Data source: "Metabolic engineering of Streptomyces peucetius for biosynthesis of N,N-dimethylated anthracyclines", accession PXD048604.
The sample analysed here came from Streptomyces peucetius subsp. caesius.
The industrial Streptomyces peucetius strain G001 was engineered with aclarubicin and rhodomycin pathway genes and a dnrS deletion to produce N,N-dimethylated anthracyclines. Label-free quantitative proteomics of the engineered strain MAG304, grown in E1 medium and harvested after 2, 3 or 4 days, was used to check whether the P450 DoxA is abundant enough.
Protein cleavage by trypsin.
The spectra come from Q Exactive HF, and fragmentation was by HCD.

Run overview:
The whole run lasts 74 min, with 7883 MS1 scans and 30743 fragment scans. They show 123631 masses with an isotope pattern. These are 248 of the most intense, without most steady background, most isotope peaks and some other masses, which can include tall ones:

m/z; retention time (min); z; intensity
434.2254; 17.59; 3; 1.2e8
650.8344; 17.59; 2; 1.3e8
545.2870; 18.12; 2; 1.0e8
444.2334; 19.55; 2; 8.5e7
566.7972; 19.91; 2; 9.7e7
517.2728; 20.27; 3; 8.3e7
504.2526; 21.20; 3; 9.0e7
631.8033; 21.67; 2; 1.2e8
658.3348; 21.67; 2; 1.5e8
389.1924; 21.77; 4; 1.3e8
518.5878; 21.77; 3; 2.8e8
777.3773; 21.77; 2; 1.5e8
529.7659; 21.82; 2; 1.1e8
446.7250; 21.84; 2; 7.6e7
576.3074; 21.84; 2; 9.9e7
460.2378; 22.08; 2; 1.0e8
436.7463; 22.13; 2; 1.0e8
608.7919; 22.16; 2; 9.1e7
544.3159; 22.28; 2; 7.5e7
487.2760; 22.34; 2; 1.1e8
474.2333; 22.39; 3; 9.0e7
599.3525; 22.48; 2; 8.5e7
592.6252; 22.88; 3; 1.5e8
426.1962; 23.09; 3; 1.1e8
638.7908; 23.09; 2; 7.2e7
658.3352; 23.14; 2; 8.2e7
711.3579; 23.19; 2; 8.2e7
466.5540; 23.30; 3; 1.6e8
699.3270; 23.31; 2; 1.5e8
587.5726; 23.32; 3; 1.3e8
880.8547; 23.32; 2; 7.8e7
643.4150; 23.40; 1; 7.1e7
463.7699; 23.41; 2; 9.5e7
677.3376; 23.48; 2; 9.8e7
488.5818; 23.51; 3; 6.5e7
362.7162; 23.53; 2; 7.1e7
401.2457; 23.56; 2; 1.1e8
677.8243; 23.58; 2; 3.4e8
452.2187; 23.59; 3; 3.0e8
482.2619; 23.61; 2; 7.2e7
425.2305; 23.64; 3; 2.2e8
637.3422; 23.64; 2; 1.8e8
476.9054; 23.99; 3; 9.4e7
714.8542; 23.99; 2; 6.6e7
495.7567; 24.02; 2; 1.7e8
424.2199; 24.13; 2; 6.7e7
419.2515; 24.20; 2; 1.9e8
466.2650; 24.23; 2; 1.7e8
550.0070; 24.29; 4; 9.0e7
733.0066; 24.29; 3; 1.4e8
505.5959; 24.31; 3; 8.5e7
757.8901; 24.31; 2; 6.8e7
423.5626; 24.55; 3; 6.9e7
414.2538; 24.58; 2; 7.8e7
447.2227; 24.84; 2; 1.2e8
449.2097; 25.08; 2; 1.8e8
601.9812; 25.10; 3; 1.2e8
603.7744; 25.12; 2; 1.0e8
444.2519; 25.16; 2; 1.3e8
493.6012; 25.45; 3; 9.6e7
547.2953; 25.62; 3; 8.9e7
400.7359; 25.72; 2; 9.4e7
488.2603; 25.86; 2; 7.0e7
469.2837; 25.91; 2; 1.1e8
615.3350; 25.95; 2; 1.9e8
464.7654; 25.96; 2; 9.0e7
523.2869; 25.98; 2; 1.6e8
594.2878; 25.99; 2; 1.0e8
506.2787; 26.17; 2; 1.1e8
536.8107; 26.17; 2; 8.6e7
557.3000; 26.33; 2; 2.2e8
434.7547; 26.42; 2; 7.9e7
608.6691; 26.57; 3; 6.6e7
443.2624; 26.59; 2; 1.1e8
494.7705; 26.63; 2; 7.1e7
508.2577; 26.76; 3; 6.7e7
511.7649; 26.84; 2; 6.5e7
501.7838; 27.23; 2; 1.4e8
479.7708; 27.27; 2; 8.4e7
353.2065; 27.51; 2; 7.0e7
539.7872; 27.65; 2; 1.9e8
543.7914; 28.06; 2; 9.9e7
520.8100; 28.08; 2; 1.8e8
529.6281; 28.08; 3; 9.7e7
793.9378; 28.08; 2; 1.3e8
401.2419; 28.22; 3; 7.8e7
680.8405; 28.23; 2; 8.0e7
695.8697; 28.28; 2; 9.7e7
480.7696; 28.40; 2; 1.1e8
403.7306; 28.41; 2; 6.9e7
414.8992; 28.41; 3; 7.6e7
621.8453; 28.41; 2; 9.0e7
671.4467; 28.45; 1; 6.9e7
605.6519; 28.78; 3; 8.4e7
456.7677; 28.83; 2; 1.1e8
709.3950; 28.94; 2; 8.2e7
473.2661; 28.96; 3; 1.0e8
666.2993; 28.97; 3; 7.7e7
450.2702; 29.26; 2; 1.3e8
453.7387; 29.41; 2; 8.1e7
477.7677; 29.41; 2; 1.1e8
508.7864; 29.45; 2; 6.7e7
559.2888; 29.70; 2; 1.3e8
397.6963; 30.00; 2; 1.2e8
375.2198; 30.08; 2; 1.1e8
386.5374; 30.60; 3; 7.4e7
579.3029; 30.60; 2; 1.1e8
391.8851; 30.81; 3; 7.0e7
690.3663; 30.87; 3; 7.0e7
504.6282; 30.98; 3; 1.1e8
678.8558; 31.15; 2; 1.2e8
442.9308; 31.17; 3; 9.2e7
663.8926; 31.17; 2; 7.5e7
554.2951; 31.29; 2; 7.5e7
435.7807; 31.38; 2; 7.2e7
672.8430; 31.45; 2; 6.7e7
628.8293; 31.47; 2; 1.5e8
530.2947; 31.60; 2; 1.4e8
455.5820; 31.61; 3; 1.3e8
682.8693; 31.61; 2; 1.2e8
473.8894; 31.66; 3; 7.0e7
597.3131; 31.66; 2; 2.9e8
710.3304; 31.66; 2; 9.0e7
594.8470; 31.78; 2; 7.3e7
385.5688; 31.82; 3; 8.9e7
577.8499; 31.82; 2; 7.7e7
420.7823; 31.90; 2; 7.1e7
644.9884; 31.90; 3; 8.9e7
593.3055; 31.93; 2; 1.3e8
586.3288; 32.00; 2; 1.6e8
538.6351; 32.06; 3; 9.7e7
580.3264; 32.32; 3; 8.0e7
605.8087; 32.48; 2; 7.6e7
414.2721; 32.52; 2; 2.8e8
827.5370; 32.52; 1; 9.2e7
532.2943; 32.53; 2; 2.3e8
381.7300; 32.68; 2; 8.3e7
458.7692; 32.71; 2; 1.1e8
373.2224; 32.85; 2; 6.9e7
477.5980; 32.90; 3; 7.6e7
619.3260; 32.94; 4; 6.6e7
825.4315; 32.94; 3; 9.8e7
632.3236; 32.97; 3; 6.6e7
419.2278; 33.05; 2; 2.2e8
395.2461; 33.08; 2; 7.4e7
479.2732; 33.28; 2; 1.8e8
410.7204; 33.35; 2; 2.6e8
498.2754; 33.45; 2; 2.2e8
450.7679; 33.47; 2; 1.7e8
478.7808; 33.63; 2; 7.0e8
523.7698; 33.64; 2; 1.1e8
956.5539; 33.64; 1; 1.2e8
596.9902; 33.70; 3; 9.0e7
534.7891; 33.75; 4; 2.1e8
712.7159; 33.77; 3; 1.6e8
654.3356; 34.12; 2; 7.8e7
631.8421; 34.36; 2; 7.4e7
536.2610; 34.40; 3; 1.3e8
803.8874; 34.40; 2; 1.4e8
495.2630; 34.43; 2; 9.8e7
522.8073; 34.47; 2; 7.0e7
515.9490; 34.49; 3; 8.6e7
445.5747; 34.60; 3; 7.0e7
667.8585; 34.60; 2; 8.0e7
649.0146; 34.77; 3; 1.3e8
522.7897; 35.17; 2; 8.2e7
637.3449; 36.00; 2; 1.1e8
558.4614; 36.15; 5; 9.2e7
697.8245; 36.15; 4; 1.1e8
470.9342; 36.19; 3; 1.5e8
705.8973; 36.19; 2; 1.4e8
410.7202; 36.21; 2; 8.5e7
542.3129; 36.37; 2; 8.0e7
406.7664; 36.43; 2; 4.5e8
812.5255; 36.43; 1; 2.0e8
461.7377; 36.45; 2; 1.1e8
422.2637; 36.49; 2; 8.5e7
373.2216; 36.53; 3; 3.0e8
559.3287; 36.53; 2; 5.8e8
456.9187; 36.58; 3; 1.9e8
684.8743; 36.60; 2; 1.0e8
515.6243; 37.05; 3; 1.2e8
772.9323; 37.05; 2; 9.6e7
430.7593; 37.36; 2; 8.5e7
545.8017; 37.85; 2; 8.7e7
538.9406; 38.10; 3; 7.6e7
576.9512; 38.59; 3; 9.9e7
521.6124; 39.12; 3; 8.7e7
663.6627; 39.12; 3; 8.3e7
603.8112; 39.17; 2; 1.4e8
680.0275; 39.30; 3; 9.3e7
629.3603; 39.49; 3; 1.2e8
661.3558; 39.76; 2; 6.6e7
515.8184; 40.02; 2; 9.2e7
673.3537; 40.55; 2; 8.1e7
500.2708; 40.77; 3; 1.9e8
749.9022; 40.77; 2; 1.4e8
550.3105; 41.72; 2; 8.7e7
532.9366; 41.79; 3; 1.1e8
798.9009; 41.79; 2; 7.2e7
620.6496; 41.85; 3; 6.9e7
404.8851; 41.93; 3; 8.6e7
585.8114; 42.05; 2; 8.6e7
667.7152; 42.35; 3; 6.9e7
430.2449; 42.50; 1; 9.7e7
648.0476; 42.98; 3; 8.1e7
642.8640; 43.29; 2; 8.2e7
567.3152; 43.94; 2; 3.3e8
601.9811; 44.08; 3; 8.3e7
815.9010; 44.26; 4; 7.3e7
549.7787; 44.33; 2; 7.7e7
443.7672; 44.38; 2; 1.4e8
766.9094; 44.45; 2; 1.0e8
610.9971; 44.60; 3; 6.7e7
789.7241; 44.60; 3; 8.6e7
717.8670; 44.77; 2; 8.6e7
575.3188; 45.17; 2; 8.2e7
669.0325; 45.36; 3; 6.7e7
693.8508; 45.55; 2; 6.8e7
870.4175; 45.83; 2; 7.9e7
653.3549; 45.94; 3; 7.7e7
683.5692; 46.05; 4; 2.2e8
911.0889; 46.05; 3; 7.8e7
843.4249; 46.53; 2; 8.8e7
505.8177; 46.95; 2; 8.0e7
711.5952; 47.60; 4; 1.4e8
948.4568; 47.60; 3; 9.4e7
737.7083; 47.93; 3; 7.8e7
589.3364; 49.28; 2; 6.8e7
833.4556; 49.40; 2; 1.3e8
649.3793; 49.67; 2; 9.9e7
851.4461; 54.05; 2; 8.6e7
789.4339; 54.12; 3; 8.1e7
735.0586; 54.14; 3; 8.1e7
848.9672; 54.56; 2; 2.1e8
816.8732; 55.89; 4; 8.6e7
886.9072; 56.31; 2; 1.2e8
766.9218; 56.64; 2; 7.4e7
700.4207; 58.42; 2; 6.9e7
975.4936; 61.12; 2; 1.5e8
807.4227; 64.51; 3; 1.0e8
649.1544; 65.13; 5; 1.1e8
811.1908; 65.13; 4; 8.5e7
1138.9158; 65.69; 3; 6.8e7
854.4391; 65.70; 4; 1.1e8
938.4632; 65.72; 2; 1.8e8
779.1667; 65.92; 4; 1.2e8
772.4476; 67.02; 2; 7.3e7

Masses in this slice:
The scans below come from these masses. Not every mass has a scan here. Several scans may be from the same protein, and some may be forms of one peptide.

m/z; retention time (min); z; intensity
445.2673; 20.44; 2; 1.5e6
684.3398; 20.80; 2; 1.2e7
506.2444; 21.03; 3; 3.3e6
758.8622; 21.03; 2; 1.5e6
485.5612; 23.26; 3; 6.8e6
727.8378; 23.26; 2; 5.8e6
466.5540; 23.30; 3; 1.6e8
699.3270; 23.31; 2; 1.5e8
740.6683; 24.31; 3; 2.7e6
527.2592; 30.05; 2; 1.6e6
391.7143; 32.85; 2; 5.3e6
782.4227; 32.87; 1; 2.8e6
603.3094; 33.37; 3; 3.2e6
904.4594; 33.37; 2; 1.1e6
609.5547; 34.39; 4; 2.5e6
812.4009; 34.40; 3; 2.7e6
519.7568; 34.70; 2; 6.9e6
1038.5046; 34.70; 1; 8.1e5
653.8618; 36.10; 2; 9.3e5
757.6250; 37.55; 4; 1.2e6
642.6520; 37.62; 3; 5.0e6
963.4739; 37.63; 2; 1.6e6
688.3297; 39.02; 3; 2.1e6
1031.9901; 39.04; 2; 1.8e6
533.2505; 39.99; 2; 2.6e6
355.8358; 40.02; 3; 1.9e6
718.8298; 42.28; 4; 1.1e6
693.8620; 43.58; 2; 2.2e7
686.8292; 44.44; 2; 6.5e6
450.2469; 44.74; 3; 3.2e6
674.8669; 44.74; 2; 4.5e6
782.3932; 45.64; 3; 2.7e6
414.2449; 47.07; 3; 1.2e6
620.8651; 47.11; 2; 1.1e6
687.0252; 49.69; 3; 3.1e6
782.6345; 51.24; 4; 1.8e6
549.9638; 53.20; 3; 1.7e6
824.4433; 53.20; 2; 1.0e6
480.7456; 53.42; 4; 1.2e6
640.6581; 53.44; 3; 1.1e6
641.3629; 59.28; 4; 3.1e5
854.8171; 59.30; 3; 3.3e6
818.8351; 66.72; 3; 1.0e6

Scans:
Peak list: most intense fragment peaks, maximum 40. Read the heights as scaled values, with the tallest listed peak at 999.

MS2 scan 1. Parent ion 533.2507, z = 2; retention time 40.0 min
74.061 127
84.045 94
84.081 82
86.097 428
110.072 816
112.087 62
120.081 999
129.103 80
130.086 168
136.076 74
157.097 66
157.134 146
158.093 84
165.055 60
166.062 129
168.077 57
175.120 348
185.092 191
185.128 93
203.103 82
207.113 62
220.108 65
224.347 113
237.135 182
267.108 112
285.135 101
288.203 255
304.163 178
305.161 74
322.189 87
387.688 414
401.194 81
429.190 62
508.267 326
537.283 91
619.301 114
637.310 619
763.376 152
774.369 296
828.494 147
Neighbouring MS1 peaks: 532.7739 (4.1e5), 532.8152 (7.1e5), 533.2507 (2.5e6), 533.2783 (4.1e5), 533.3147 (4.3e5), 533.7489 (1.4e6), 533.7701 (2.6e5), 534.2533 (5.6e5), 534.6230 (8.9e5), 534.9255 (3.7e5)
Rank 1: GSFHEWFR
Match probability: 99%
From: dTDP-4-dehydrorhamnose 3,5-epimerase (rfbC, A0ABY6I599)
Peak labels: 84.05 -> imm(E-H2O) | 110.07 -> imm(H) | 112.09 -> imm(R-NH3) | 120.08 -> imm(F) | 158.09 -> y1-NH3 | 175.12 -> y1 | 267.11 -> internal HE | 285.14 -> internal FH | 305.16 -> y2-NH3 | 322.19 -> y2 | 387.69 -> y5++ | 401.19 -> a4 | 429.19 -> b4 | 508.27 -> y3 | 619.30 -> y4-H2O | 637.31 -> y4 | 774.37 -> y5

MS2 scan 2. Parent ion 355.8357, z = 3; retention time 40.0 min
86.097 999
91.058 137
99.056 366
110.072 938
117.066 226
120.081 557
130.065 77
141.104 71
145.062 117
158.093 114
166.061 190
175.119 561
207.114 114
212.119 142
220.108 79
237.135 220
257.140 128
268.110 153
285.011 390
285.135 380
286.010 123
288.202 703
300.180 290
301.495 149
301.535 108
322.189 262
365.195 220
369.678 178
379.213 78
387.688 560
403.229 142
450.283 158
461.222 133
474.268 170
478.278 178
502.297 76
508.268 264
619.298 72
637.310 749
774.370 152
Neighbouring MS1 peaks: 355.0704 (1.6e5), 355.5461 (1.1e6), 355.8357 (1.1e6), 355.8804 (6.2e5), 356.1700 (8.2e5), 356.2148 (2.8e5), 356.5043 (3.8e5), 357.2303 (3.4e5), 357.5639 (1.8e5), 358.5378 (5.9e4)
The same neutral mass as scan 1, at another charge and at about the same time. The peaks in common include scan 1's y1, y2, y3, y4, y5 and y5++.
Rank 1: GSFHEWFR
Match probability: 99%
From: dTDP-4-dehydrorhamnose 3,5-epimerase (rfbC, A0ABY6I599)
Peak labels: 110.07 -> imm(H) | 117.07 -> a2 | 120.08 -> imm(F) | 145.06 -> b2 | 158.09 -> y1-NH3 | 175.12 -> y1 | 257.14 -> internal FH-CO | 285.14 -> internal FH | 322.19 -> y2 | 387.69 -> y5++ | 461.22 -> y6++ | 508.27 -> y3 | 619.30 -> y4-H2O | 637.31 -> y4 | 774.37 -> y5
Likely also present: VHAGILADLR/3 at m/z 355.55, with 237.14 -> b2 | 288.20 -> y2 | 365.20 -> b4 | 403.23 -> y3 | 474.27 -> y4 | 478.28 -> b5

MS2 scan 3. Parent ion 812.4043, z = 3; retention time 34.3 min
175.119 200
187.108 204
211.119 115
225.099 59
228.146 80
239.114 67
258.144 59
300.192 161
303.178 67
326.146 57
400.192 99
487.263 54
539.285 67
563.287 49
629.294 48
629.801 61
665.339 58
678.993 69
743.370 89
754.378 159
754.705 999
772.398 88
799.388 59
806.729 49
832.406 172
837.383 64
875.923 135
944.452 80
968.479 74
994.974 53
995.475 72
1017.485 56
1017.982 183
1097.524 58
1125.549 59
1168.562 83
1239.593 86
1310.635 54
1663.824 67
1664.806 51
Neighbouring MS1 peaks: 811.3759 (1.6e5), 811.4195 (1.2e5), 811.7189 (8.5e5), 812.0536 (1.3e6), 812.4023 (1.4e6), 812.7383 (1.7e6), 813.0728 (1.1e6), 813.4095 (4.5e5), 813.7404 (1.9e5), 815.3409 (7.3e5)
Rank 1: SVLFTHSPGQAAAAEASRDTYQK
Match probability: 99%
Peak labels: 187.11 -> b2 | 211.12 -> internal TH-CO | 225.10 -> internal HS | 239.11 -> internal TH | 258.14 -> y2-NH3 | 300.19 -> b3 | 326.15 -> internal THS | 539.29 -> y4 | 563.29 -> b11++ | 772.40 -> b7 | 806.73 -> p-NH3+++ | 832.41 -> y16++ | 875.92 -> y17++ | 944.45 -> y18++ | 968.48 -> y8 | 994.97 -> y19++ | 995.48 -> y19++ iso1 | 1097.52 -> y9 | 1168.56 -> y10 | 1239.59 -> y11 | 1310.64 -> y12

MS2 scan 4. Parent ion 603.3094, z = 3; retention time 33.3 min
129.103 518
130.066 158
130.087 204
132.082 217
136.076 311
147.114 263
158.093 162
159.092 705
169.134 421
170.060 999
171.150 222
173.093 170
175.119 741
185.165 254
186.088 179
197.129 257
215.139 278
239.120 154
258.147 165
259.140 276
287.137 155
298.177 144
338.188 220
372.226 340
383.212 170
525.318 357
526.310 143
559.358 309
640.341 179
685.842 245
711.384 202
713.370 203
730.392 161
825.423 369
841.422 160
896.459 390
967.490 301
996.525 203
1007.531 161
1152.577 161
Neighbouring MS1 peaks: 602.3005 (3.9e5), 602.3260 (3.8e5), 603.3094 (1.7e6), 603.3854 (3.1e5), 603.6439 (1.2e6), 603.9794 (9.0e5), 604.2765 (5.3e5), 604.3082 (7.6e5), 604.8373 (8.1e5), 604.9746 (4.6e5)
Rank 1: WPVTATGQAANADHLQK
Match probability: 99%
From: Homogentisate 1,2-dioxygenase (hmgA, A0ABY6I5Z8)
Peak labels: 129.10 -> y1-H2O | 130.09 -> y1-NH3 | 147.11 -> y1 | 159.09 -> imm(W) | 258.15 -> y2-NH3 | 287.14 -> internal TGQ | 298.18 -> internal PVT | 383.21 -> b3 | 525.32 -> y4 | 640.34 -> y5 | 711.38 -> y6 | 713.37 -> b7 | 825.42 -> y7 | 841.42 -> b8 | 896.46 -> y8 | 967.49 -> y9 | 1152.58 -> y11

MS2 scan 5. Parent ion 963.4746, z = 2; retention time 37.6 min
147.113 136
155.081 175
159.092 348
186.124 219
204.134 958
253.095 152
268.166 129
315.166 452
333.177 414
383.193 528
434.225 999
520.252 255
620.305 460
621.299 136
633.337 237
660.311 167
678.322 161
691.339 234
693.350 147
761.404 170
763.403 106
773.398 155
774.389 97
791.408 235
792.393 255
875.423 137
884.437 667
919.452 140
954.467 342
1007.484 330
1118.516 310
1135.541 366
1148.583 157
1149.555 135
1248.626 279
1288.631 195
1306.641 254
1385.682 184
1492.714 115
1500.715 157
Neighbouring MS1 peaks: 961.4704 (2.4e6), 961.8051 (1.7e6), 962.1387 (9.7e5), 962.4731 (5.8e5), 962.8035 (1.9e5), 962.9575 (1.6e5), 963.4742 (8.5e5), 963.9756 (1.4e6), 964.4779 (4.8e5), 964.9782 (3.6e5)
Rank 1: GTPGLDHIQSQTAWTEGK
Match probability: 99%
Peak labels: 147.11 -> y1 | 155.08 -> internal PG | 159.09 -> imm(W) | 186.12 -> y2-H2O | 204.13 -> y2 | 253.10 -> internal DH | 268.17 -> internal PGL | 315.17 -> y3-H2O | 333.18 -> y3 | 383.19 -> internal PGLD | 434.23 -> y4 | 520.25 -> internal PGLDH | 620.31 -> y5 | 633.34 -> internal PGLDHI | 660.31 -> b7-H2O | 678.32 -> b7 | 691.34 -> y6 | 693.35 -> y12++ | 773.40 -> b8-H2O | 774.39 -> y7-H2O | 791.41 -> b8 | 792.39 -> y7 | 875.42 -> y16-H2O++ | 884.44 -> y16++ | 954.47 -> p-H2O++ | 1007.48 -> y9 | 1118.52 -> y10-NH3 | 1135.54 -> y10 | 1248.63 -> y11 | 1288.63 -> b13-H2O | 1306.64 -> b13 | 1385.68 -> y12 | 1492.71 -> b14 | 1500.72 -> y13

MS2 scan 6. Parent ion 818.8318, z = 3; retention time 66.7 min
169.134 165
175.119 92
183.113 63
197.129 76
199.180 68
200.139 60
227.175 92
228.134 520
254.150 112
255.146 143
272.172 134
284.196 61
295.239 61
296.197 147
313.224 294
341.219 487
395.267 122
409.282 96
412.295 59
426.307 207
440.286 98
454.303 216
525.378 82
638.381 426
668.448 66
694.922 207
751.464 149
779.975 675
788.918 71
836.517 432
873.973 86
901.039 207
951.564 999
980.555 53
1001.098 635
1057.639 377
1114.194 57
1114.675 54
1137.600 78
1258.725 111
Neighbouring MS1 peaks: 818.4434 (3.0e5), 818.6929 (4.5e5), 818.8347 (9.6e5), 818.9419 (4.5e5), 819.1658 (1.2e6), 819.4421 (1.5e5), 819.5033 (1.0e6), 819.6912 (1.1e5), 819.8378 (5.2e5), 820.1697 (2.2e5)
Rank 1: GGLLLVTELGLLPARPGEVALIPR
Match probability: 99%
From: Homogentisate 1,2-dioxygenase (hmgA, A0ABY6I5Z8)
Peak labels: 175.12 -> y1 | 199.18 -> internal LL-CO | 200.14 -> a3 | 227.18 -> internal LL | 228.13 -> b3 | 255.15 -> y2-NH3 | 272.17 -> y2 | 284.20 -> internal GLL | 313.22 -> a4 | 341.22 -> b4 | 395.27 -> internal LLPA | 426.31 -> a5 | 454.30 -> b5 | 638.38 -> y12++ | 668.45 -> y6 | 694.92 -> y13++ | 751.46 -> y14++ | 779.98 -> y15++ | 836.52 -> y16++ | 901.04 -> y17++ | 951.56 -> y9 | 1001.10 -> y19++ | 1057.64 -> y20++ | 1258.73 -> y12-NH3

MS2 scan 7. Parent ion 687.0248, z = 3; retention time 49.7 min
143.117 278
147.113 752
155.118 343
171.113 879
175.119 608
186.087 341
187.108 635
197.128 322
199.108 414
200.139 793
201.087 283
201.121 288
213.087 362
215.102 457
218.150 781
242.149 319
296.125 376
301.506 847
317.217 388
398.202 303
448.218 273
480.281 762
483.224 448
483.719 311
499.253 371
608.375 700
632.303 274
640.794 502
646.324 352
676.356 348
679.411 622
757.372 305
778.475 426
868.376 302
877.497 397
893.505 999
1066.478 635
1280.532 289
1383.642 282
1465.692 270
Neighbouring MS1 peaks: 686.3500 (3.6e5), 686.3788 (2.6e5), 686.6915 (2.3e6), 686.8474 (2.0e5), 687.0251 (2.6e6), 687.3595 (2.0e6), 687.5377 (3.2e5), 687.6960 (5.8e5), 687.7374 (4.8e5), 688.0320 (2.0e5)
Rank 1: unidentified

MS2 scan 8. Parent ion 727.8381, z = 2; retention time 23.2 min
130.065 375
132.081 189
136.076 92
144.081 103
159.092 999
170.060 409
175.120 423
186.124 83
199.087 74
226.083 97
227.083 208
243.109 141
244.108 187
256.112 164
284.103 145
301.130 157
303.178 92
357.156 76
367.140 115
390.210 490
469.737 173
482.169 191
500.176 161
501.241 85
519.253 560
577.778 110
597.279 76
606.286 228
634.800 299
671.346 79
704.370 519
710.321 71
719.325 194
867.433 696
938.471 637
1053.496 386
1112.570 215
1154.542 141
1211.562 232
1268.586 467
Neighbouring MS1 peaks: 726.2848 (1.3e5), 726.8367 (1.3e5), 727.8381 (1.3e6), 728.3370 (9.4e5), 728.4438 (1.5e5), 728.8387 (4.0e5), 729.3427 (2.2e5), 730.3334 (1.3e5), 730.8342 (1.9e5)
Rank 1: WGGTDAYK[+57.0215]ESQR
Match probability: 90%
Peak labels: 136.08 -> imm(Y) | 159.09 -> imm(W) | 175.12 -> y1 | 244.11 -> b2 | 301.13 -> b3 | 303.18 -> y2 | 390.21 -> y3 | 469.74 -> y7++ | 501.24 -> y4-H2O | 519.25 -> y4 | 577.78 -> y9++ | 597.28 -> y10-H2O++ | 606.29 -> y10++ | 634.80 -> y11++ | 704.37 -> y5 | 719.33 -> p-NH3++ | 867.43 -> y6 | 938.47 -> y7 | 1053.50 -> y8 | 1154.54 -> y9 | 1211.56 -> y10 | 1268.59 -> y11

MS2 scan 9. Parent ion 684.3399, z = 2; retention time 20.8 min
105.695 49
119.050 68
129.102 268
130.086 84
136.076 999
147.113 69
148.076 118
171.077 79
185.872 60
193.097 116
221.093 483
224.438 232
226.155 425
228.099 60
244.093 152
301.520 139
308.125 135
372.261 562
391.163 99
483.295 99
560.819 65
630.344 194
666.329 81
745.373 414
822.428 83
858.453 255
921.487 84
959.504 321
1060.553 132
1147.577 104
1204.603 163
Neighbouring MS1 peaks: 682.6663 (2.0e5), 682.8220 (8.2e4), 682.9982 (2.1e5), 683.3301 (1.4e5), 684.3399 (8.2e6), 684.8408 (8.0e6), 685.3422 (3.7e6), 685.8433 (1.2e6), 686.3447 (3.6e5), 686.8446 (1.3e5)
Rank 1: YGSTTIDEEPKK
Match probability: 99%
Peak labels: 129.10 -> y1-H2O | 130.09 -> y1-NH3 | 136.08 -> imm(Y) | 147.11 -> y1 | 193.10 -> a2 | 221.09 -> b2 | 226.16 -> internal PK | 308.13 -> b3 | 372.26 -> y3 | 391.16 -> b4-H2O | 483.30 -> y4-H2O | 630.34 -> y5 | 745.37 -> y6 | 858.45 -> y7 | 959.50 -> y8 | 1060.55 -> y9 | 1147.58 -> y10 | 1204.60 -> y11

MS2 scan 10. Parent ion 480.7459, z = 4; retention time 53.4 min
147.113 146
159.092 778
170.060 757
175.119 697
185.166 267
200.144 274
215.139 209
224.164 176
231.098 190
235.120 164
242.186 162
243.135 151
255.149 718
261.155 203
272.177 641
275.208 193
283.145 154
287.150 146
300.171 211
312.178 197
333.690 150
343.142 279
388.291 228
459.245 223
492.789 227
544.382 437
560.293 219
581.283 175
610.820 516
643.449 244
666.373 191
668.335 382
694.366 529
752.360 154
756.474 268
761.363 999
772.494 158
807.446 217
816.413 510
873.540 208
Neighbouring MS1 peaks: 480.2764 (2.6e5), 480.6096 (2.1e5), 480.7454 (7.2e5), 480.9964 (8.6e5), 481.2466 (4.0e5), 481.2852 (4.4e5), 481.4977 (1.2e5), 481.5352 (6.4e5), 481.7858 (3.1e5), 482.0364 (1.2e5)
Rank 1: WLVGEDTFRPPYFHR
Match probability: 99%
From: Homogentisate 1,2-dioxygenase (hmgA, A0ABY6I5Z8)
Peak labels: 159.09 -> imm(W) | 175.12 -> y1 | 272.18 -> a2 | 300.17 -> b2 | 312.18 -> y2 | 459.25 -> y3 | 560.29 -> y8++ | 610.82 -> y9++ | 668.34 -> y10++ | 752.36 -> y12-H2O++ | 761.36 -> y12++ | 816.41 -> y6
Likely also present: LPHAAGFLIETEVGVLKK/4 at m/z 481.29, with 147.11 -> y1 | 275.21 -> y2 | 388.29 -> y3 | 544.38 -> y5 | 643.45 -> y6 | 694.37 -> b7 | 772.49 -> y7 | 807.45 -> b8 | 873.54 -> y8

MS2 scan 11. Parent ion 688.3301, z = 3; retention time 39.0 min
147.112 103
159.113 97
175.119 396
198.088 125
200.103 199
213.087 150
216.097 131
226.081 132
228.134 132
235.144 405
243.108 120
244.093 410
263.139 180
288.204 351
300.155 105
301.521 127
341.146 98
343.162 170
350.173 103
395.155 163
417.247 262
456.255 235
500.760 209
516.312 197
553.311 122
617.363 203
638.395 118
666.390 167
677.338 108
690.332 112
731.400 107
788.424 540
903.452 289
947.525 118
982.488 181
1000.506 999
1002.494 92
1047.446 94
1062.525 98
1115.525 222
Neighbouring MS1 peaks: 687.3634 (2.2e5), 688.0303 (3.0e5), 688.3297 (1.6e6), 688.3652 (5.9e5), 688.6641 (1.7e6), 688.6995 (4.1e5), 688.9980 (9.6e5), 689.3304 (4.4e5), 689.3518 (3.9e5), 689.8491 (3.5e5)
Rank 1: GDAQSVYVQDPDGNTVELR
Match probability: 99%
Peak labels: 175.12 -> y1 | 200.10 -> internal AQ | 213.09 -> internal DP | 216.10 -> a3 | 226.08 -> b3-H2O | 228.13 -> internal VQ | 235.14 -> internal VY-CO | 244.09 -> b3 | 263.14 -> internal VY | 288.20 -> y2 | 341.15 -> internal QDP | 343.16 -> internal VQD | 350.17 -> internal SVY | 417.25 -> y3 | 500.76 -> y9++ | 516.31 -> y4 | 617.36 -> y5 | 731.40 -> y6 | 788.42 -> y7 | 903.45 -> y8 | 982.49 -> y9-H2O | 1000.51 -> y9 | 1115.53 -> y10

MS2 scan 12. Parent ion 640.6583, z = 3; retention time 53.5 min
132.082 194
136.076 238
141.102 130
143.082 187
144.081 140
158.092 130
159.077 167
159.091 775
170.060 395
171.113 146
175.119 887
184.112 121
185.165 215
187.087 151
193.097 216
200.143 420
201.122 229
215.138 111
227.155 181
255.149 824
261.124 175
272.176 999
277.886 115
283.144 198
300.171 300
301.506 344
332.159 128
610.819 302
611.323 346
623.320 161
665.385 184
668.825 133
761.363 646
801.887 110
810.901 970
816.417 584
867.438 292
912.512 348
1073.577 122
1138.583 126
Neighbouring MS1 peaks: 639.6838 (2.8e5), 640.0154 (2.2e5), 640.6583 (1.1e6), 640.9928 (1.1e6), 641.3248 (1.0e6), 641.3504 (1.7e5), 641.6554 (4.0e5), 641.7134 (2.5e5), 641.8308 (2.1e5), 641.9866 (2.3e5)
Same neutral mass as scan 10, at another charge and at about the same time. Shared peaks include that scan's b2, y1, y6, y9++ and y12++.
Rank 1: WLVGEDTFRPPYFHR
Match probability: 90%
From: Homogentisate 1,2-dioxygenase (hmgA, A0ABY6I5Z8)
Peak labels: 136.08 -> imm(Y) | 158.09 -> y1-NH3 | 159.09 -> imm(W) | 175.12 -> y1 | 261.12 -> internal PY | 272.18 -> a2 | 300.17 -> b2 | 610.82 -> y9++ | 611.32 -> y9++ iso1 | 761.36 -> y12++ | 801.89 -> y13-H2O++ | 810.90 -> y13++ | 816.42 -> y6 | 867.44 -> y14++

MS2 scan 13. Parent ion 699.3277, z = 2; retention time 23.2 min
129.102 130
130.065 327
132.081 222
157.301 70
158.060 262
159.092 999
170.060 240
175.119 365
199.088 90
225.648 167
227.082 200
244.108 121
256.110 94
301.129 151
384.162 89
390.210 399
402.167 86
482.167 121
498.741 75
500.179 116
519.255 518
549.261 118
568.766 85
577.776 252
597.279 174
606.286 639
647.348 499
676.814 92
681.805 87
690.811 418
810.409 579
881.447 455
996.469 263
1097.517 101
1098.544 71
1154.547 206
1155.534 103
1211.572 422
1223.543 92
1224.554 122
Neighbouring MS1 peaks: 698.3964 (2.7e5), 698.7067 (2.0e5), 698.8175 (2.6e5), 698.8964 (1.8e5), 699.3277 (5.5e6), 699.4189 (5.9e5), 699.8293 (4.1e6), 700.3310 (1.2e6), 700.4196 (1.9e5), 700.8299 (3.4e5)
Against scan 8, the neutral mass is about 57.02 Da lighter. Recurring here: that scan's b2, b3, y1, y3 and y4. Moved by the same mass: scan 8's y5 to 647.35, y6 to 810.41, y7 to 881.45, y8 to 996.47, y9 to 1097.52.
Rank 1: WGGTDAYKESQR
Match probability: 99%
Peak labels: 159.09 -> imm(W) | 175.12 -> y1 | 244.11 -> b2 | 301.13 -> b3 | 384.16 -> b4-H2O | 390.21 -> y3 | 498.74 -> y8++ | 519.26 -> y4 | 549.26 -> y9++ | 568.77 -> y10-H2O++ | 577.78 -> y10++ | 597.28 -> y11-H2O++ | 606.29 -> y11++ | 647.35 -> y5 | 690.81 -> p-NH3++ | 810.41 -> y6 | 881.45 -> y7 | 996.47 -> y8 | 1097.52 -> y9 | 1154.55 -> y10 | 1211.57 -> y11 | 1223.54 -> b11 | 1224.55 -> b11 iso1

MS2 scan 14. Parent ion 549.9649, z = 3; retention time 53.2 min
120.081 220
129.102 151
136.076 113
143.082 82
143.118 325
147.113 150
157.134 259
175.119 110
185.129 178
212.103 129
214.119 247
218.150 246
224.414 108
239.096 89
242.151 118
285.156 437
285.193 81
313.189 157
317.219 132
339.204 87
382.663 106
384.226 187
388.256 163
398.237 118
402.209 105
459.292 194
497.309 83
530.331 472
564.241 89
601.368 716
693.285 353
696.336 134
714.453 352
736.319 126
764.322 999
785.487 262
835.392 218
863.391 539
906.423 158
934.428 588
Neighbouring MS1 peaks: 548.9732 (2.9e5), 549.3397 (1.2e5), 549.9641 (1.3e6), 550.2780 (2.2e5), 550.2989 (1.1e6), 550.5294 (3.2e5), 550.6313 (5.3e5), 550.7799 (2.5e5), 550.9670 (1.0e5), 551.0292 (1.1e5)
Rank 1: DRYEEAVALAAAAVAK
Match probability: 99%
Peak labels: 129.10 -> y1-H2O | 136.08 -> imm(Y) | 143.08 -> internal AA | 147.11 -> y1 | 157.13 -> internal AL-CO | 185.13 -> internal AL | 214.12 -> internal AAA | 218.15 -> y2 | 242.15 -> internal AVA | 285.16 -> internal AAAA | 313.19 -> internal AAAV | 317.22 -> y3 | 382.66 -> b6++ | 388.26 -> y4 | 459.29 -> y5 | 530.33 -> y6 | 564.24 -> b4 | 601.37 -> y7 | 693.29 -> b5 | 714.45 -> y8 | 764.32 -> b6 | 785.49 -> y9 | 835.39 -> a7 | 863.39 -> b7 | 934.43 -> b8

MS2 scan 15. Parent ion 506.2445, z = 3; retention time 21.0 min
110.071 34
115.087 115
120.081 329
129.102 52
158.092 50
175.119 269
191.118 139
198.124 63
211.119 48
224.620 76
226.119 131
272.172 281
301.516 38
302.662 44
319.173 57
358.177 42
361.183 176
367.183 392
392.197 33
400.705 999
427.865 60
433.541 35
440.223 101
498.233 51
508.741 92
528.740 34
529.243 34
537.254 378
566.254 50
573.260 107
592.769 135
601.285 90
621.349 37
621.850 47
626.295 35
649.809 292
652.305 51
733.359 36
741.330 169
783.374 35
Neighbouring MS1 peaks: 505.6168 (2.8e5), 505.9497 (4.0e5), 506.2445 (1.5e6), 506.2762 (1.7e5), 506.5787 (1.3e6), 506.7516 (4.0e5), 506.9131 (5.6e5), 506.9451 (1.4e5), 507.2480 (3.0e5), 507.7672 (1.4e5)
Rank 1: FAPQGPADERESGR
Match probability: 99%
Peak labels: 120.08 -> imm(F) | 158.09 -> y1-NH3 | 175.12 -> y1 | 191.12 -> a2 | 198.12 -> internal PQ-CO | 226.12 -> internal PQ | 302.66 -> y5++ | 319.17 -> y3 | 358.18 -> y6-H2O++ | 367.18 -> y6++ | 433.54 -> y12+++ | 508.74 -> y9++ | 528.74 -> y10-NH3++ | 529.24 -> y10-NH3++ iso1 | 537.25 -> y10++ | 566.25 -> internal PQGPAD | 592.77 -> y11-NH3++ | 601.29 -> y11++ | 649.81 -> y12++ | 652.31 -> b7-NH3 | 733.36 -> y6

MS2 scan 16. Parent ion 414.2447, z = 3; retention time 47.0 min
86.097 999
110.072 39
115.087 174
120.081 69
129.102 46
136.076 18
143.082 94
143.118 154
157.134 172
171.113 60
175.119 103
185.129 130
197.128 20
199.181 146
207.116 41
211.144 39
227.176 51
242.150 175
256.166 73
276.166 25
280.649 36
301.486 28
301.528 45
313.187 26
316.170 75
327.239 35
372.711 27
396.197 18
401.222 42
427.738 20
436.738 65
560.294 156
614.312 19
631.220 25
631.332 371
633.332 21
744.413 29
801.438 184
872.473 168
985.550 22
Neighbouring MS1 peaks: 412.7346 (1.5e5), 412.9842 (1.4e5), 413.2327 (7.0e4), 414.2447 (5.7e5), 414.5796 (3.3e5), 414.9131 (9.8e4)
Rank 1: AAILAGIAFHTR
Match probability: 99%
From: Homoserine dehydrogenase (OGH68_24980, A0ABY6IKF8)
Peak labels: 86.10 -> imm(L/I) | 110.07 -> imm(H) | 115.09 -> a2 | 120.08 -> imm(F) | 143.08 -> b2 | 143.12 -> internal GI-CO | 157.13 -> internal AI-CO | 171.11 -> internal GI | 175.12 -> y1 | 185.13 -> internal AI | 199.18 -> internal IL-CO | 207.12 -> y3++ | 227.18 -> internal IL | 242.15 -> internal LAG | 256.17 -> b3 | 276.17 -> y2 | 280.65 -> y4++ | 313.19 -> internal AGIA | 316.17 -> y5++ | 372.71 -> y6++ | 396.20 -> y3-NH3 | 401.22 -> y7++ | 427.74 -> y8-H2O++ | 436.74 -> y8++ | 560.29 -> y4 | 631.33 -> y5 | 744.41 -> y6 | 801.44 -> y7 | 872.47 -> y8 | 985.55 -> y9

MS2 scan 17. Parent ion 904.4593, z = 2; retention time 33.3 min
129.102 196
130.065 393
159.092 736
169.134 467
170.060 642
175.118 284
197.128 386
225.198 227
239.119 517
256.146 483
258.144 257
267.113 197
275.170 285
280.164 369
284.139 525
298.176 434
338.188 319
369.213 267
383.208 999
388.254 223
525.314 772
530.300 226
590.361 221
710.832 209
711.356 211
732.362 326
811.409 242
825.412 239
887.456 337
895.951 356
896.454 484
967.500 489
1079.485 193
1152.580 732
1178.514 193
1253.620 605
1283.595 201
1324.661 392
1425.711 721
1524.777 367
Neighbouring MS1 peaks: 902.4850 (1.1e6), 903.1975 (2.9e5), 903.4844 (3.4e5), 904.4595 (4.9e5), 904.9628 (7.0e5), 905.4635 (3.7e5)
The same neutral mass as scan 4, at another charge and at about the same time. Recurring here: that scan's b3, y4, y7, y8, y9 and y11.
Rank 1: WPVTATGQAANADHLQK
Match probability: 99%
From: Homogentisate 1,2-dioxygenase (hmgA, A0ABY6I5Z8)
Peak labels: 129.10 -> y1-H2O | 159.09 -> imm(W) | 169.13 -> internal PV-CO | 197.13 -> internal PV | 256.15 -> a2 | 258.14 -> y2-NH3 | 275.17 -> y2 | 280.16 -> internal PVT-H2O | 284.14 -> b2 | 298.18 -> internal PVT | 369.21 -> internal PVTA | 383.21 -> b3 | 388.25 -> y3 | 525.31 -> y4 | 710.83 -> b14++ | 811.41 -> y16++ | 825.41 -> y7 | 895.95 -> p-NH3++ | 896.45 -> y8 | 967.50 -> y9 | 1152.58 -> y11 | 1253.62 -> y12 | 1283.60 -> b13 | 1324.66 -> y13 | 1425.71 -> y14 | 1524.78 -> y15

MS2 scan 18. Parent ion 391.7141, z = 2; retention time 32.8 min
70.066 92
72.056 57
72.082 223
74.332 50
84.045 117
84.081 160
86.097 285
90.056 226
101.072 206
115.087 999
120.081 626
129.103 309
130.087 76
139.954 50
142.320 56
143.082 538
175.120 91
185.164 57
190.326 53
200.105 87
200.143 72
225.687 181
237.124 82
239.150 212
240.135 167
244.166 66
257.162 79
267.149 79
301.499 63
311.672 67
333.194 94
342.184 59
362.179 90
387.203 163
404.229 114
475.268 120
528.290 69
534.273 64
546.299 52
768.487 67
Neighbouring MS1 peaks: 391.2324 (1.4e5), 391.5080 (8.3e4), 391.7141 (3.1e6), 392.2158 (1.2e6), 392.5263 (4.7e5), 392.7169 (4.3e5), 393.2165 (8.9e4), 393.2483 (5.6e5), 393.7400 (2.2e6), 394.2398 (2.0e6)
Rank 1: AAQKFFA
Match probability: 85%
Peak labels: 84.05 -> imm(Q-NH3) | 84.08 -> imm(K-NH3) | 90.06 -> y1 | 101.07 -> imm(Q) | 115.09 -> a2 | 120.08 -> imm(F) | 143.08 -> b2 | 200.11 -> internal AQ | 237.12 -> y2 | 257.16 -> internal QK | 404.23 -> internal QKF | 475.27 -> internal AQKF | 528.29 -> b5-H2O | 546.30 -> b5

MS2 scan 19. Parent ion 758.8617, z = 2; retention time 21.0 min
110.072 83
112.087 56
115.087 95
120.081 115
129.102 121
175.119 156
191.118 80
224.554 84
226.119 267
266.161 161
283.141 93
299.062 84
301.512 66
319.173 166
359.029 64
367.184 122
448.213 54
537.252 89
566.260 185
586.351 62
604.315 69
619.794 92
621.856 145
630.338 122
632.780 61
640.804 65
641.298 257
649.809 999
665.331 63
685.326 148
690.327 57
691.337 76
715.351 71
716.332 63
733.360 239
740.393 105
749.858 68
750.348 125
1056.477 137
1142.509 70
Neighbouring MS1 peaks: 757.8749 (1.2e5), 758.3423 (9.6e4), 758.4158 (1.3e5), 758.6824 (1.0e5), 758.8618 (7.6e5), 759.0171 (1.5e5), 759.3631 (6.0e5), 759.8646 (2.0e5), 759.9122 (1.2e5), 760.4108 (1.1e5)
Same neutral mass as scan 15, at another charge and at about the same time. Recurring here: that scan's y1, y3, y6, y10++ and y12++.
Rank 1: FAPQGPADERESGR
Match probability: 99%
Peak labels: 112.09 -> imm(R-NH3) | 120.08 -> imm(F) | 175.12 -> y1 | 191.12 -> a2 | 226.12 -> internal PQ | 283.14 -> internal PQG | 319.17 -> y3 | 448.21 -> y4 | 537.25 -> y10++ | 566.26 -> internal PQGPAD | 604.32 -> y5 | 640.80 -> y12-H2O++ | 641.30 -> y12-NH3++ | 649.81 -> y12++ | 685.33 -> y13++ | 715.35 -> y6-H2O | 716.33 -> y6-NH3 | 733.36 -> y6 | 749.86 -> p-H2O++ | 750.35 -> p-NH3++ | 1056.48 -> y10-NH3

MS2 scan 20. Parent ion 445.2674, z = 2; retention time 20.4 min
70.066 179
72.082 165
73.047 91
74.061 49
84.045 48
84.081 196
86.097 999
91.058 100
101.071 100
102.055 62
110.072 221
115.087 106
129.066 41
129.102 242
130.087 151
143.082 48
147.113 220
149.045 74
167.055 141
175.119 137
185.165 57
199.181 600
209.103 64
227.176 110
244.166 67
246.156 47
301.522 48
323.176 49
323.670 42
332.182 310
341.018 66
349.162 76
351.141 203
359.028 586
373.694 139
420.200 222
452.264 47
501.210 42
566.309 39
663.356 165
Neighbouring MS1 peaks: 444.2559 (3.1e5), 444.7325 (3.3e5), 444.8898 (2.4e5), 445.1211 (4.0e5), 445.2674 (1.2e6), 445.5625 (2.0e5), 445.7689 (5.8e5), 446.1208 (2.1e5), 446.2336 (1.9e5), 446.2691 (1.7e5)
Rank 1: LLPNHAPK
Match probability: 99%
From: Peptidyl-prolyl cis-trans isomerase (OGH68_18720, A0ABY6IAR4)
Peak labels: 70.07 -> imm(P) | 84.08 -> imm(K-NH3) | 86.10 -> imm(L/I) | 110.07 -> imm(H) | 129.10 -> y1-H2O | 130.09 -> y1-NH3 | 147.11 -> y1 | 199.18 -> a2 | 209.10 -> internal HA | 227.18 -> b2 | 244.17 -> y2 | 323.67 -> y6-NH3++ | 332.18 -> y6++ | 349.16 -> internal PNH | 420.20 -> internal PNHA | 452.26 -> y4 | 566.31 -> y5 | 663.36 -> y6

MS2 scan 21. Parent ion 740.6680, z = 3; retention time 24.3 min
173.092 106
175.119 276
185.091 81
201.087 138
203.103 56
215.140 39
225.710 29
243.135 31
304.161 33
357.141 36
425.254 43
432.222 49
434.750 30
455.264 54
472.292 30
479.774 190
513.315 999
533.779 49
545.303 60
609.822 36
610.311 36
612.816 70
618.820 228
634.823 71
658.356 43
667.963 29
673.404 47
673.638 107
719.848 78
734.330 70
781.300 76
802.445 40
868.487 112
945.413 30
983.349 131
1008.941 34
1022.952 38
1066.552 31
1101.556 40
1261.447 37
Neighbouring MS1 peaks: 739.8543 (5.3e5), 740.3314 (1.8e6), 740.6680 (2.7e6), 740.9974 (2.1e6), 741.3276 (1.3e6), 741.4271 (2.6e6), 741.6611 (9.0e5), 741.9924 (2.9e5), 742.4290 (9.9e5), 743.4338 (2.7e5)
Rank 1: no reliable match

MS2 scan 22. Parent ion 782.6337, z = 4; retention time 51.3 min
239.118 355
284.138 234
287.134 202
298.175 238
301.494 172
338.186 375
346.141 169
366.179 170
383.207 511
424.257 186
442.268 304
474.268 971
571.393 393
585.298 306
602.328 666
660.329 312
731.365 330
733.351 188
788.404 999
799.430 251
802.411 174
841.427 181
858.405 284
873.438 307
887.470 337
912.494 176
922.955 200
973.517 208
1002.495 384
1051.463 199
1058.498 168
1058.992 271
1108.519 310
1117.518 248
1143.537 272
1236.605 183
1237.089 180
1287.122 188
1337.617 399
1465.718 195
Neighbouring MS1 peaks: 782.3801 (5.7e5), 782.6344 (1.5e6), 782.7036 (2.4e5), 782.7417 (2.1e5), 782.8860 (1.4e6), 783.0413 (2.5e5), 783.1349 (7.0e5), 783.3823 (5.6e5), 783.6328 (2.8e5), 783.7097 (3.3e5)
Rank 1: WPVTATGQAANADHLQKGYDDVWQGLER as its M+1 isotope
Match probability: 80%
Other contenders: WPVTATGQAAN[+0.9840]ADHLQKGYDDVWQGLER (confidence 5%)
From: Homogentisate 1,2-dioxygenase (hmgA, A0ABY6I5Z8)
Peak labels for the leading candidate: 284.14 -> b2 | 287.13 -> y2-NH3 | 298.18 -> internal PVT | 366.18 -> internal DHL | 383.21 -> b3 | 474.27 -> y4 | 585.30 -> y5-NH3 | 602.33 -> y5 | 733.35 -> y12++ | 788.40 -> y6 | 841.43 -> b8 | 887.47 -> y7 | 1002.50 -> y8 | 1117.52 -> y9 | 1143.54 -> y20++ | 1337.62 -> y11 | 1465.72 -> y12

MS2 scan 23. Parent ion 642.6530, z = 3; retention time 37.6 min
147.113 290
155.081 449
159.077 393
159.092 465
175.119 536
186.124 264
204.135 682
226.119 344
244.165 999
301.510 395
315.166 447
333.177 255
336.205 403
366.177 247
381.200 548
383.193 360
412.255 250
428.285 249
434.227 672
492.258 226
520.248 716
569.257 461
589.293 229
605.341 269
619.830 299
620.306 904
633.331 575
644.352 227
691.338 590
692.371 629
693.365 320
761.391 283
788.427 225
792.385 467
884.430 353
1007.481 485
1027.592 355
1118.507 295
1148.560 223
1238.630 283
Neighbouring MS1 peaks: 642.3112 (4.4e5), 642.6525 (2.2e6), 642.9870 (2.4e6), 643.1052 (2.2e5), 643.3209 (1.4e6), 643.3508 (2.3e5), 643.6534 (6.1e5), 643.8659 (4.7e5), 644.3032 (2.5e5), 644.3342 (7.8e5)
Same neutral mass as scan 5, at another charge and at about the same time. Shared peaks include scan 5's y2, y3, y4, y5, y6, y7, y9 and y16++.
Rank 1: GTPGLDHIQSQTAWTEGK
Match probability: 99%
Peak labels: 147.11 -> y1 | 159.08 -> b2 | 159.09 -> imm(W) | 186.12 -> y2-H2O | 204.14 -> y2 | 315.17 -> y3-H2O | 333.18 -> y3 | 366.18 -> internal LDH | 383.19 -> internal PGLD | 434.23 -> y4 | 520.25 -> internal PGLDH | 620.31 -> y5 | 691.34 -> y6 | 792.39 -> y7 | 884.43 -> y16++ | 1007.48 -> y9 | 1118.51 -> y10-NH3

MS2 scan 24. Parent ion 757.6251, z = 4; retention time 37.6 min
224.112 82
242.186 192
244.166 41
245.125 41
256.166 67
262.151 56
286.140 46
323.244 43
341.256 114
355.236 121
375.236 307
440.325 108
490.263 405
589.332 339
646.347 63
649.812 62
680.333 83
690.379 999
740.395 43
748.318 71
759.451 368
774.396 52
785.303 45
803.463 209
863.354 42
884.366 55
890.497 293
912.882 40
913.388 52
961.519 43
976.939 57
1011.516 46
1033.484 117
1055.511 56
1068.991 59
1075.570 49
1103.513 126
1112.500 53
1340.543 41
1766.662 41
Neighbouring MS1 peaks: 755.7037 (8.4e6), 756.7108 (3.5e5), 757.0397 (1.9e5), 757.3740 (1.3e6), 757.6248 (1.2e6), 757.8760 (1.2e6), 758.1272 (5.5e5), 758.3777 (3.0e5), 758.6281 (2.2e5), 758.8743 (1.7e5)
Rank 1: LKVVPSDREVSHDDSDGDGGASITVDLSR as its M+1 isotope
Match probability: 90%
Peak labels: 242.19 -> b2 | 245.13 -> y2-NH3 | 262.15 -> y2 | 323.24 -> b3-H2O | 341.26 -> b3 | 375.24 -> y3 | 440.33 -> b4 | 490.26 -> y4 | 589.33 -> y5 | 690.38 -> y6 | 803.46 -> y7 | 890.50 -> y8 | 1033.48 -> b20++ | 1068.99 -> b21++ | 1075.57 -> y11 | 1103.51 -> b22-H2O++ | 1112.50 -> b22++

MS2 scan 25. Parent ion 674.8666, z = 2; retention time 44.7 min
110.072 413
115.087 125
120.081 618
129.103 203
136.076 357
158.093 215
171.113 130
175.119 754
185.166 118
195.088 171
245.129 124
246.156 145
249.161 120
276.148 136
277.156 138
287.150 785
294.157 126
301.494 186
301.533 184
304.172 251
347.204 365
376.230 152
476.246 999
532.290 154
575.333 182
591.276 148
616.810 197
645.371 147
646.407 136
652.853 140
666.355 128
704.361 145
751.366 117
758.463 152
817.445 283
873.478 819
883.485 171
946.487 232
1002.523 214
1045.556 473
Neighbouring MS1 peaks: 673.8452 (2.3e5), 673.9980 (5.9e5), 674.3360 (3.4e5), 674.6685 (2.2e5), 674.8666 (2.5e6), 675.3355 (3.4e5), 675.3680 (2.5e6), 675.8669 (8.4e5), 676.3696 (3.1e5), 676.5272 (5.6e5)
Rank 1: FRVELLDETAR
Match probability: 99%
From: Homogentisate 1,2-dioxygenase (hmgA, A0ABY6I5Z8)
Peak labels: 120.08 -> imm(F) | 158.09 -> y1-NH3 | 175.12 -> y1 | 246.16 -> y2 | 287.15 -> b2-NH3 | 304.17 -> b2 | 347.20 -> y3 | 476.25 -> y4 | 532.29 -> b4 | 591.28 -> y5 | 645.37 -> b5 | 666.36 -> p-NH3++ | 704.36 -> y6 | 758.46 -> b6 | 817.45 -> y7 | 873.48 -> b7 | 946.49 -> y8 | 1002.52 -> b8 | 1045.56 -> y9

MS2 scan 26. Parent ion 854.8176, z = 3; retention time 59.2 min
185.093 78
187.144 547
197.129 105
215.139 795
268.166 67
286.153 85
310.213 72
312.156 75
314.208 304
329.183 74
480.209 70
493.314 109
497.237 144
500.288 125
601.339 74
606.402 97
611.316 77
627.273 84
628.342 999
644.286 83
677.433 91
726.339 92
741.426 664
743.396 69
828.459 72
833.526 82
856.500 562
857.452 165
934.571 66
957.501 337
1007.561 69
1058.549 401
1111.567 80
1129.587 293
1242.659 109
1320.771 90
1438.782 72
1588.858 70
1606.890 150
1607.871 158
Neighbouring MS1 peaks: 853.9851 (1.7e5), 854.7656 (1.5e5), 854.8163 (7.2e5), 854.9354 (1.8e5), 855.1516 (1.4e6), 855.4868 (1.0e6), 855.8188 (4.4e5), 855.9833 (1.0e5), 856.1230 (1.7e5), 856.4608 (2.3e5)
Rank 1: TLVWTAGVKPAPVLATTDLPLNER
Match probability: 99%
Peak labels: 187.14 -> a2 | 197.13 -> b2-H2O | 215.14 -> b2 | 268.17 -> internal APV | 286.15 -> y2-H2O | 310.21 -> internal PVL | 314.21 -> b3 | 329.18 -> internal TAGV | 500.29 -> b4 | 601.34 -> b5 | 611.32 -> y5-NH3 | 628.34 -> y5 | 741.43 -> y6 | 828.46 -> b8 | 957.50 -> y8 | 1058.55 -> y9 | 1111.57 -> y10-H2O | 1129.59 -> y10 | 1320.77 -> b13 | 1438.78 -> y13 | 1588.86 -> y15-H2O | 1606.89 -> y15

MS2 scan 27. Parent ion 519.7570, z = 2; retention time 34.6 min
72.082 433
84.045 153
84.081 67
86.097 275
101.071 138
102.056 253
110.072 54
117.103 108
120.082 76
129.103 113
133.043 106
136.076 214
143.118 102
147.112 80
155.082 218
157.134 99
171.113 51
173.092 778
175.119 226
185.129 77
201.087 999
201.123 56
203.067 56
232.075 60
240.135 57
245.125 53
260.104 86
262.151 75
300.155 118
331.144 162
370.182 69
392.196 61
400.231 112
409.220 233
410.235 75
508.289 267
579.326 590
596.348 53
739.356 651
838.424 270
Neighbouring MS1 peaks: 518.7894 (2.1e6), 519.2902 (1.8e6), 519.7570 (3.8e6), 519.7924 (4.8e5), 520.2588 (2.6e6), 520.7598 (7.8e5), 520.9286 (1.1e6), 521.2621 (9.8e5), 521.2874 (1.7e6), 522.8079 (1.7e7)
Rank 1: AEVC[+57.0215]AVFSR
Match probability: 99%
Peak labels: 72.08 -> imm(V) | 84.05 -> imm(E-H2O) | 102.06 -> imm(E) | 120.08 -> imm(F) | 133.04 -> imm(C(cam)) | 143.12 -> internal AV-CO | 171.11 -> internal AV | 173.09 -> a2 | 175.12 -> y1 | 201.09 -> b2 | 232.08 -> internal C[+57.0215]A | 245.13 -> y2-NH3 | 260.10 -> internal VC[+57.0215] | 262.15 -> y2 | 300.16 -> b3 | 331.14 -> internal VC[+57.0215]A | 370.18 -> y6++ | 392.20 -> y3-NH3 | 409.22 -> y3 | 508.29 -> y4 | 579.33 -> y5 | 739.36 -> y6 | 838.42 -> y7

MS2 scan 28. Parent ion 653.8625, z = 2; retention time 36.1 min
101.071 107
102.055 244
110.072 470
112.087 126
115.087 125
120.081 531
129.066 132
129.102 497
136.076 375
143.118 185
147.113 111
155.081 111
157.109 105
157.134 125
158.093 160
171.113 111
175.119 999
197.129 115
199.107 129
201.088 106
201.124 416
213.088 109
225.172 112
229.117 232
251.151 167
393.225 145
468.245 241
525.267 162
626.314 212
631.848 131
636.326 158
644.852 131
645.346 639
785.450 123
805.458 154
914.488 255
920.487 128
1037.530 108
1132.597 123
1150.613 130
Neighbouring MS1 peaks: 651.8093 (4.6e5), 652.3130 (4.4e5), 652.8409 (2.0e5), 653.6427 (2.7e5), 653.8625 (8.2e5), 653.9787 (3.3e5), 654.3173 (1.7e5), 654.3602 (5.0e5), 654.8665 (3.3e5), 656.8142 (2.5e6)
Rank 1: RLLTTAEEFAR
Match probability: 99%
Peak labels: 102.06 -> imm(E) | 112.09 -> imm(R-NH3) | 120.08 -> imm(F) | 157.11 -> y1-H2O | 158.09 -> y1-NH3 | 175.12 -> y1 | 393.23 -> y3 | 644.85 -> p-H2O++ | 645.35 -> p-NH3++ | 785.45 -> b7 | 914.49 -> b8 | 1037.53 -> y9 | 1132.60 -> b10 | 1150.61 -> y10

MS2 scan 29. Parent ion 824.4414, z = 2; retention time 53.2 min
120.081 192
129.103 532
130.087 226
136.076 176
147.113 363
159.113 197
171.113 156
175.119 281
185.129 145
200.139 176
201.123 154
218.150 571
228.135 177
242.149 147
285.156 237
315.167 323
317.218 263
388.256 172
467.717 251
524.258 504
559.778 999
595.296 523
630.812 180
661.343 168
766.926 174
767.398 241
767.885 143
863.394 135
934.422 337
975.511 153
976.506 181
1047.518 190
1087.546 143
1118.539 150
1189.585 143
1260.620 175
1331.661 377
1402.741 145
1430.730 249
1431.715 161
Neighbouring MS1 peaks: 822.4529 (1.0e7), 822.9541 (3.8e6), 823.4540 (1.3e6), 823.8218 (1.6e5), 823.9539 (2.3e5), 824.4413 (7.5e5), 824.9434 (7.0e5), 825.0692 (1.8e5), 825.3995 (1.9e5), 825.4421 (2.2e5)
Same neutral mass as scan 14, in a different charge state and at about the same time. Shared peaks include that scan's b7, b8, y1, y2, y3 and y4.
Rank 1: DRYEEAVALAAAAVAK
Match probability: 99%
Peak labels: 129.10 -> y1-H2O | 130.09 -> y1-NH3 | 136.08 -> imm(Y) | 147.11 -> y1 | 171.11 -> internal AV | 185.13 -> internal AL | 200.14 -> y2-H2O | 201.12 -> y2-NH3 | 218.15 -> y2 | 242.15 -> internal AVA | 285.16 -> internal AAAA | 317.22 -> y3 | 388.26 -> y4 | 467.72 -> b8++ | 524.26 -> b9++ | 559.78 -> b10++ | 595.30 -> b11++ | 630.81 -> b12++ | 766.93 -> y15++ | 863.39 -> b7 | 934.42 -> b8 | 1047.52 -> b9 | 1118.54 -> b10 | 1189.59 -> b11 | 1260.62 -> b12 | 1331.66 -> b13 | 1402.74 -> a14 | 1430.73 -> b14

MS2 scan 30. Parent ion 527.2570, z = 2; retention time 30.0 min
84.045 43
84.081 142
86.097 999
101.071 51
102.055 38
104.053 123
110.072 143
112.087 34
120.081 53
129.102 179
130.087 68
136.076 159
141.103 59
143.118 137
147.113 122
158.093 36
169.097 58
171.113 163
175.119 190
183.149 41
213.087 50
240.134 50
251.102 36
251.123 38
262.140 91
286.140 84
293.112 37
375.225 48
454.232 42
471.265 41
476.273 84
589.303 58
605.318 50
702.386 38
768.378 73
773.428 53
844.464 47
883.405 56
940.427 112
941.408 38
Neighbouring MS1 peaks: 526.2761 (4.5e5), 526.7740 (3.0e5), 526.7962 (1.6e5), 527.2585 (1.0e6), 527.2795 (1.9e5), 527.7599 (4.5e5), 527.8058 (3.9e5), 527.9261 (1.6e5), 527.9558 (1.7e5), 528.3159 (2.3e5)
Rank 1: LGDYETLDK
Match probability: 90%
Peak labels: 84.05 -> imm(E-H2O) | 84.08 -> imm(K-NH3) | 86.10 -> imm(L/I) | 102.06 -> imm(E) | 129.10 -> y1-H2O | 130.09 -> y1-NH3 | 136.08 -> imm(Y) | 143.12 -> a2 | 147.11 -> y1 | 171.11 -> b2 | 262.14 -> y2 | 286.14 -> b3 | 293.11 -> internal YE | 375.23 -> y3 | 476.27 -> y4 | 605.32 -> y5 | 768.38 -> y6 | 883.41 -> y7 | 940.43 -> y8
Likely also present: LPAALTQGQR/2 at m/z 527.81, with 175.12 -> y1 | 589.30 -> y5 | 702.39 -> y6 | 773.43 -> y7 | 844.46 -> y8

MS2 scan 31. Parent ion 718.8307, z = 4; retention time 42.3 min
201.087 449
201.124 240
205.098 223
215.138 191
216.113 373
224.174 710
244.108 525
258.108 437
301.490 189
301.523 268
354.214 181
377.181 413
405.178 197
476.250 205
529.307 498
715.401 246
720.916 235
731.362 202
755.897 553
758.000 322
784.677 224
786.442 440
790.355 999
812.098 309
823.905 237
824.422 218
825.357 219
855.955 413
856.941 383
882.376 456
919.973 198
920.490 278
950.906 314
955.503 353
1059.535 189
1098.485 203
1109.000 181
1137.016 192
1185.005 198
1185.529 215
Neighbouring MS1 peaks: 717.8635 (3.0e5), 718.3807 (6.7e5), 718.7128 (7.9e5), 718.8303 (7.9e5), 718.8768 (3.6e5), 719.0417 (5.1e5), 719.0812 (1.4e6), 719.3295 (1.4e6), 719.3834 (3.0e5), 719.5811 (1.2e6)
Rank 1: AEGFVPGGGSLHNMMSAHGPDRETFDR
Match probability: 90%
From: Homogentisate 1,2-dioxygenase (hmgA, A0ABY6I5Z8)
Peak labels: 201.09 -> b2 | 258.11 -> b3 | 377.18 -> a4 | 405.18 -> b4 | 758.00 -> y21+++ | 790.36 -> y22+++ | 825.36 -> y14++ | 882.38 -> y15++ | 950.91 -> y16++

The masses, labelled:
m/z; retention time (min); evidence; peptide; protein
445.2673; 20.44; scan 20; LLPNHAPK; Peptidyl-prolyl cis-trans isomerase (A0ABY6IAR4)
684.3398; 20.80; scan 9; YGSTTIDEEPKK; -
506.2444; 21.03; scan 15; FAPQGPADERESGR; -
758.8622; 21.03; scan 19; FAPQGPADERESGR; -
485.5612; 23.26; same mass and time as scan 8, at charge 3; WGGTDAYK[+57.0215]ESQR; -
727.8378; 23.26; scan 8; WGGTDAYK[+57.0215]ESQR; -
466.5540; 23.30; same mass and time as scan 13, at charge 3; WGGTDAYKESQR; -
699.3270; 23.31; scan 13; WGGTDAYKESQR; -
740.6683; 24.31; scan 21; unknown; -
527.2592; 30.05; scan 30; LGDYETLDK; -
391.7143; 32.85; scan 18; AAQKFFA; -
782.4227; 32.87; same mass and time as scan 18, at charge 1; AAQKFFA; -
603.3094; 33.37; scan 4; WPVTATGQAANADHLQK; hmgA
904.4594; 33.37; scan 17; WPVTATGQAANADHLQK; hmgA
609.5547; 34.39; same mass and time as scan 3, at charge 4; SVLFTHSPGQAAAAEASRDTYQK; -
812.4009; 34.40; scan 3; SVLFTHSPGQAAAAEASRDTYQK; -
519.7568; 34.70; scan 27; AEVC[+57.0215]AVFSR; -
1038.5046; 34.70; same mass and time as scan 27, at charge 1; AEVC[+57.0215]AVFSR; -
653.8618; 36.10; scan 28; RLLTTAEEFAR; -
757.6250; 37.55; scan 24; LKVVPSDREVSHDDSDGDGGASITVDLSR as its M+1 isotope; -
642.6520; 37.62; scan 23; GTPGLDHIQSQTAWTEGK; -
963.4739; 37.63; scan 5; GTPGLDHIQSQTAWTEGK; -
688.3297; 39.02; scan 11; GDAQSVYVQDPDGNTVELR; -
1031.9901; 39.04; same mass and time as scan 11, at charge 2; GDAQSVYVQDPDGNTVELR; -
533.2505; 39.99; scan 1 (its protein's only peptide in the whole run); GSFHEWFR; rfbC (rests on one peptide)
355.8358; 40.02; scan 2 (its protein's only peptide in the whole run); GSFHEWFR; rfbC (rests on one peptide)
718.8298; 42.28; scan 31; AEGFVPGGGSLHNMMSAHGPDRETFDR; hmgA
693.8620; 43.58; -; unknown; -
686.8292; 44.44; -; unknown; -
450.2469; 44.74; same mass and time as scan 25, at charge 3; FRVELLDETAR; hmgA
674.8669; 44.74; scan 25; FRVELLDETAR; hmgA
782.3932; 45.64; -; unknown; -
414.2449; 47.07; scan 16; AAILAGIAFHTR; Homoserine dehydrogenase (A0ABY6IKF8)
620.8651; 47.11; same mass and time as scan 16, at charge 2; AAILAGIAFHTR; Homoserine dehydrogenase (A0ABY6IKF8)
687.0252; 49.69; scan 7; unknown; -
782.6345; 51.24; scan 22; WPVTATGQAANADHLQKGYDDVWQGLER as its M+1 isotope (uncertain); hmgA
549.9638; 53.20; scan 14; DRYEEAVALAAAAVAK; -
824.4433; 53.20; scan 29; DRYEEAVALAAAAVAK; -
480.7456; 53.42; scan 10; WLVGEDTFRPPYFHR; hmgA
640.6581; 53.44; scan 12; WLVGEDTFRPPYFHR; hmgA
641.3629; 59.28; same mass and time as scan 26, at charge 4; TLVWTAGVKPAPVLATTDLPLNER; -
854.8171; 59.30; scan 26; TLVWTAGVKPAPVLATTDLPLNER; -
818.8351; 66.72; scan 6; GGLLLVTELGLLPARPGEVALIPR; hmgA

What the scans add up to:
- Scans 4, 6, 10, 12, 17, 22, 25 and 31: 6 peptides of Homogentisate 1,2-dioxygenase (hmgA, A0ABY6I5Z8). These scans cover residues 170-193, 197-207, 330-344, 362-388 and 411-438 of its 442 residues.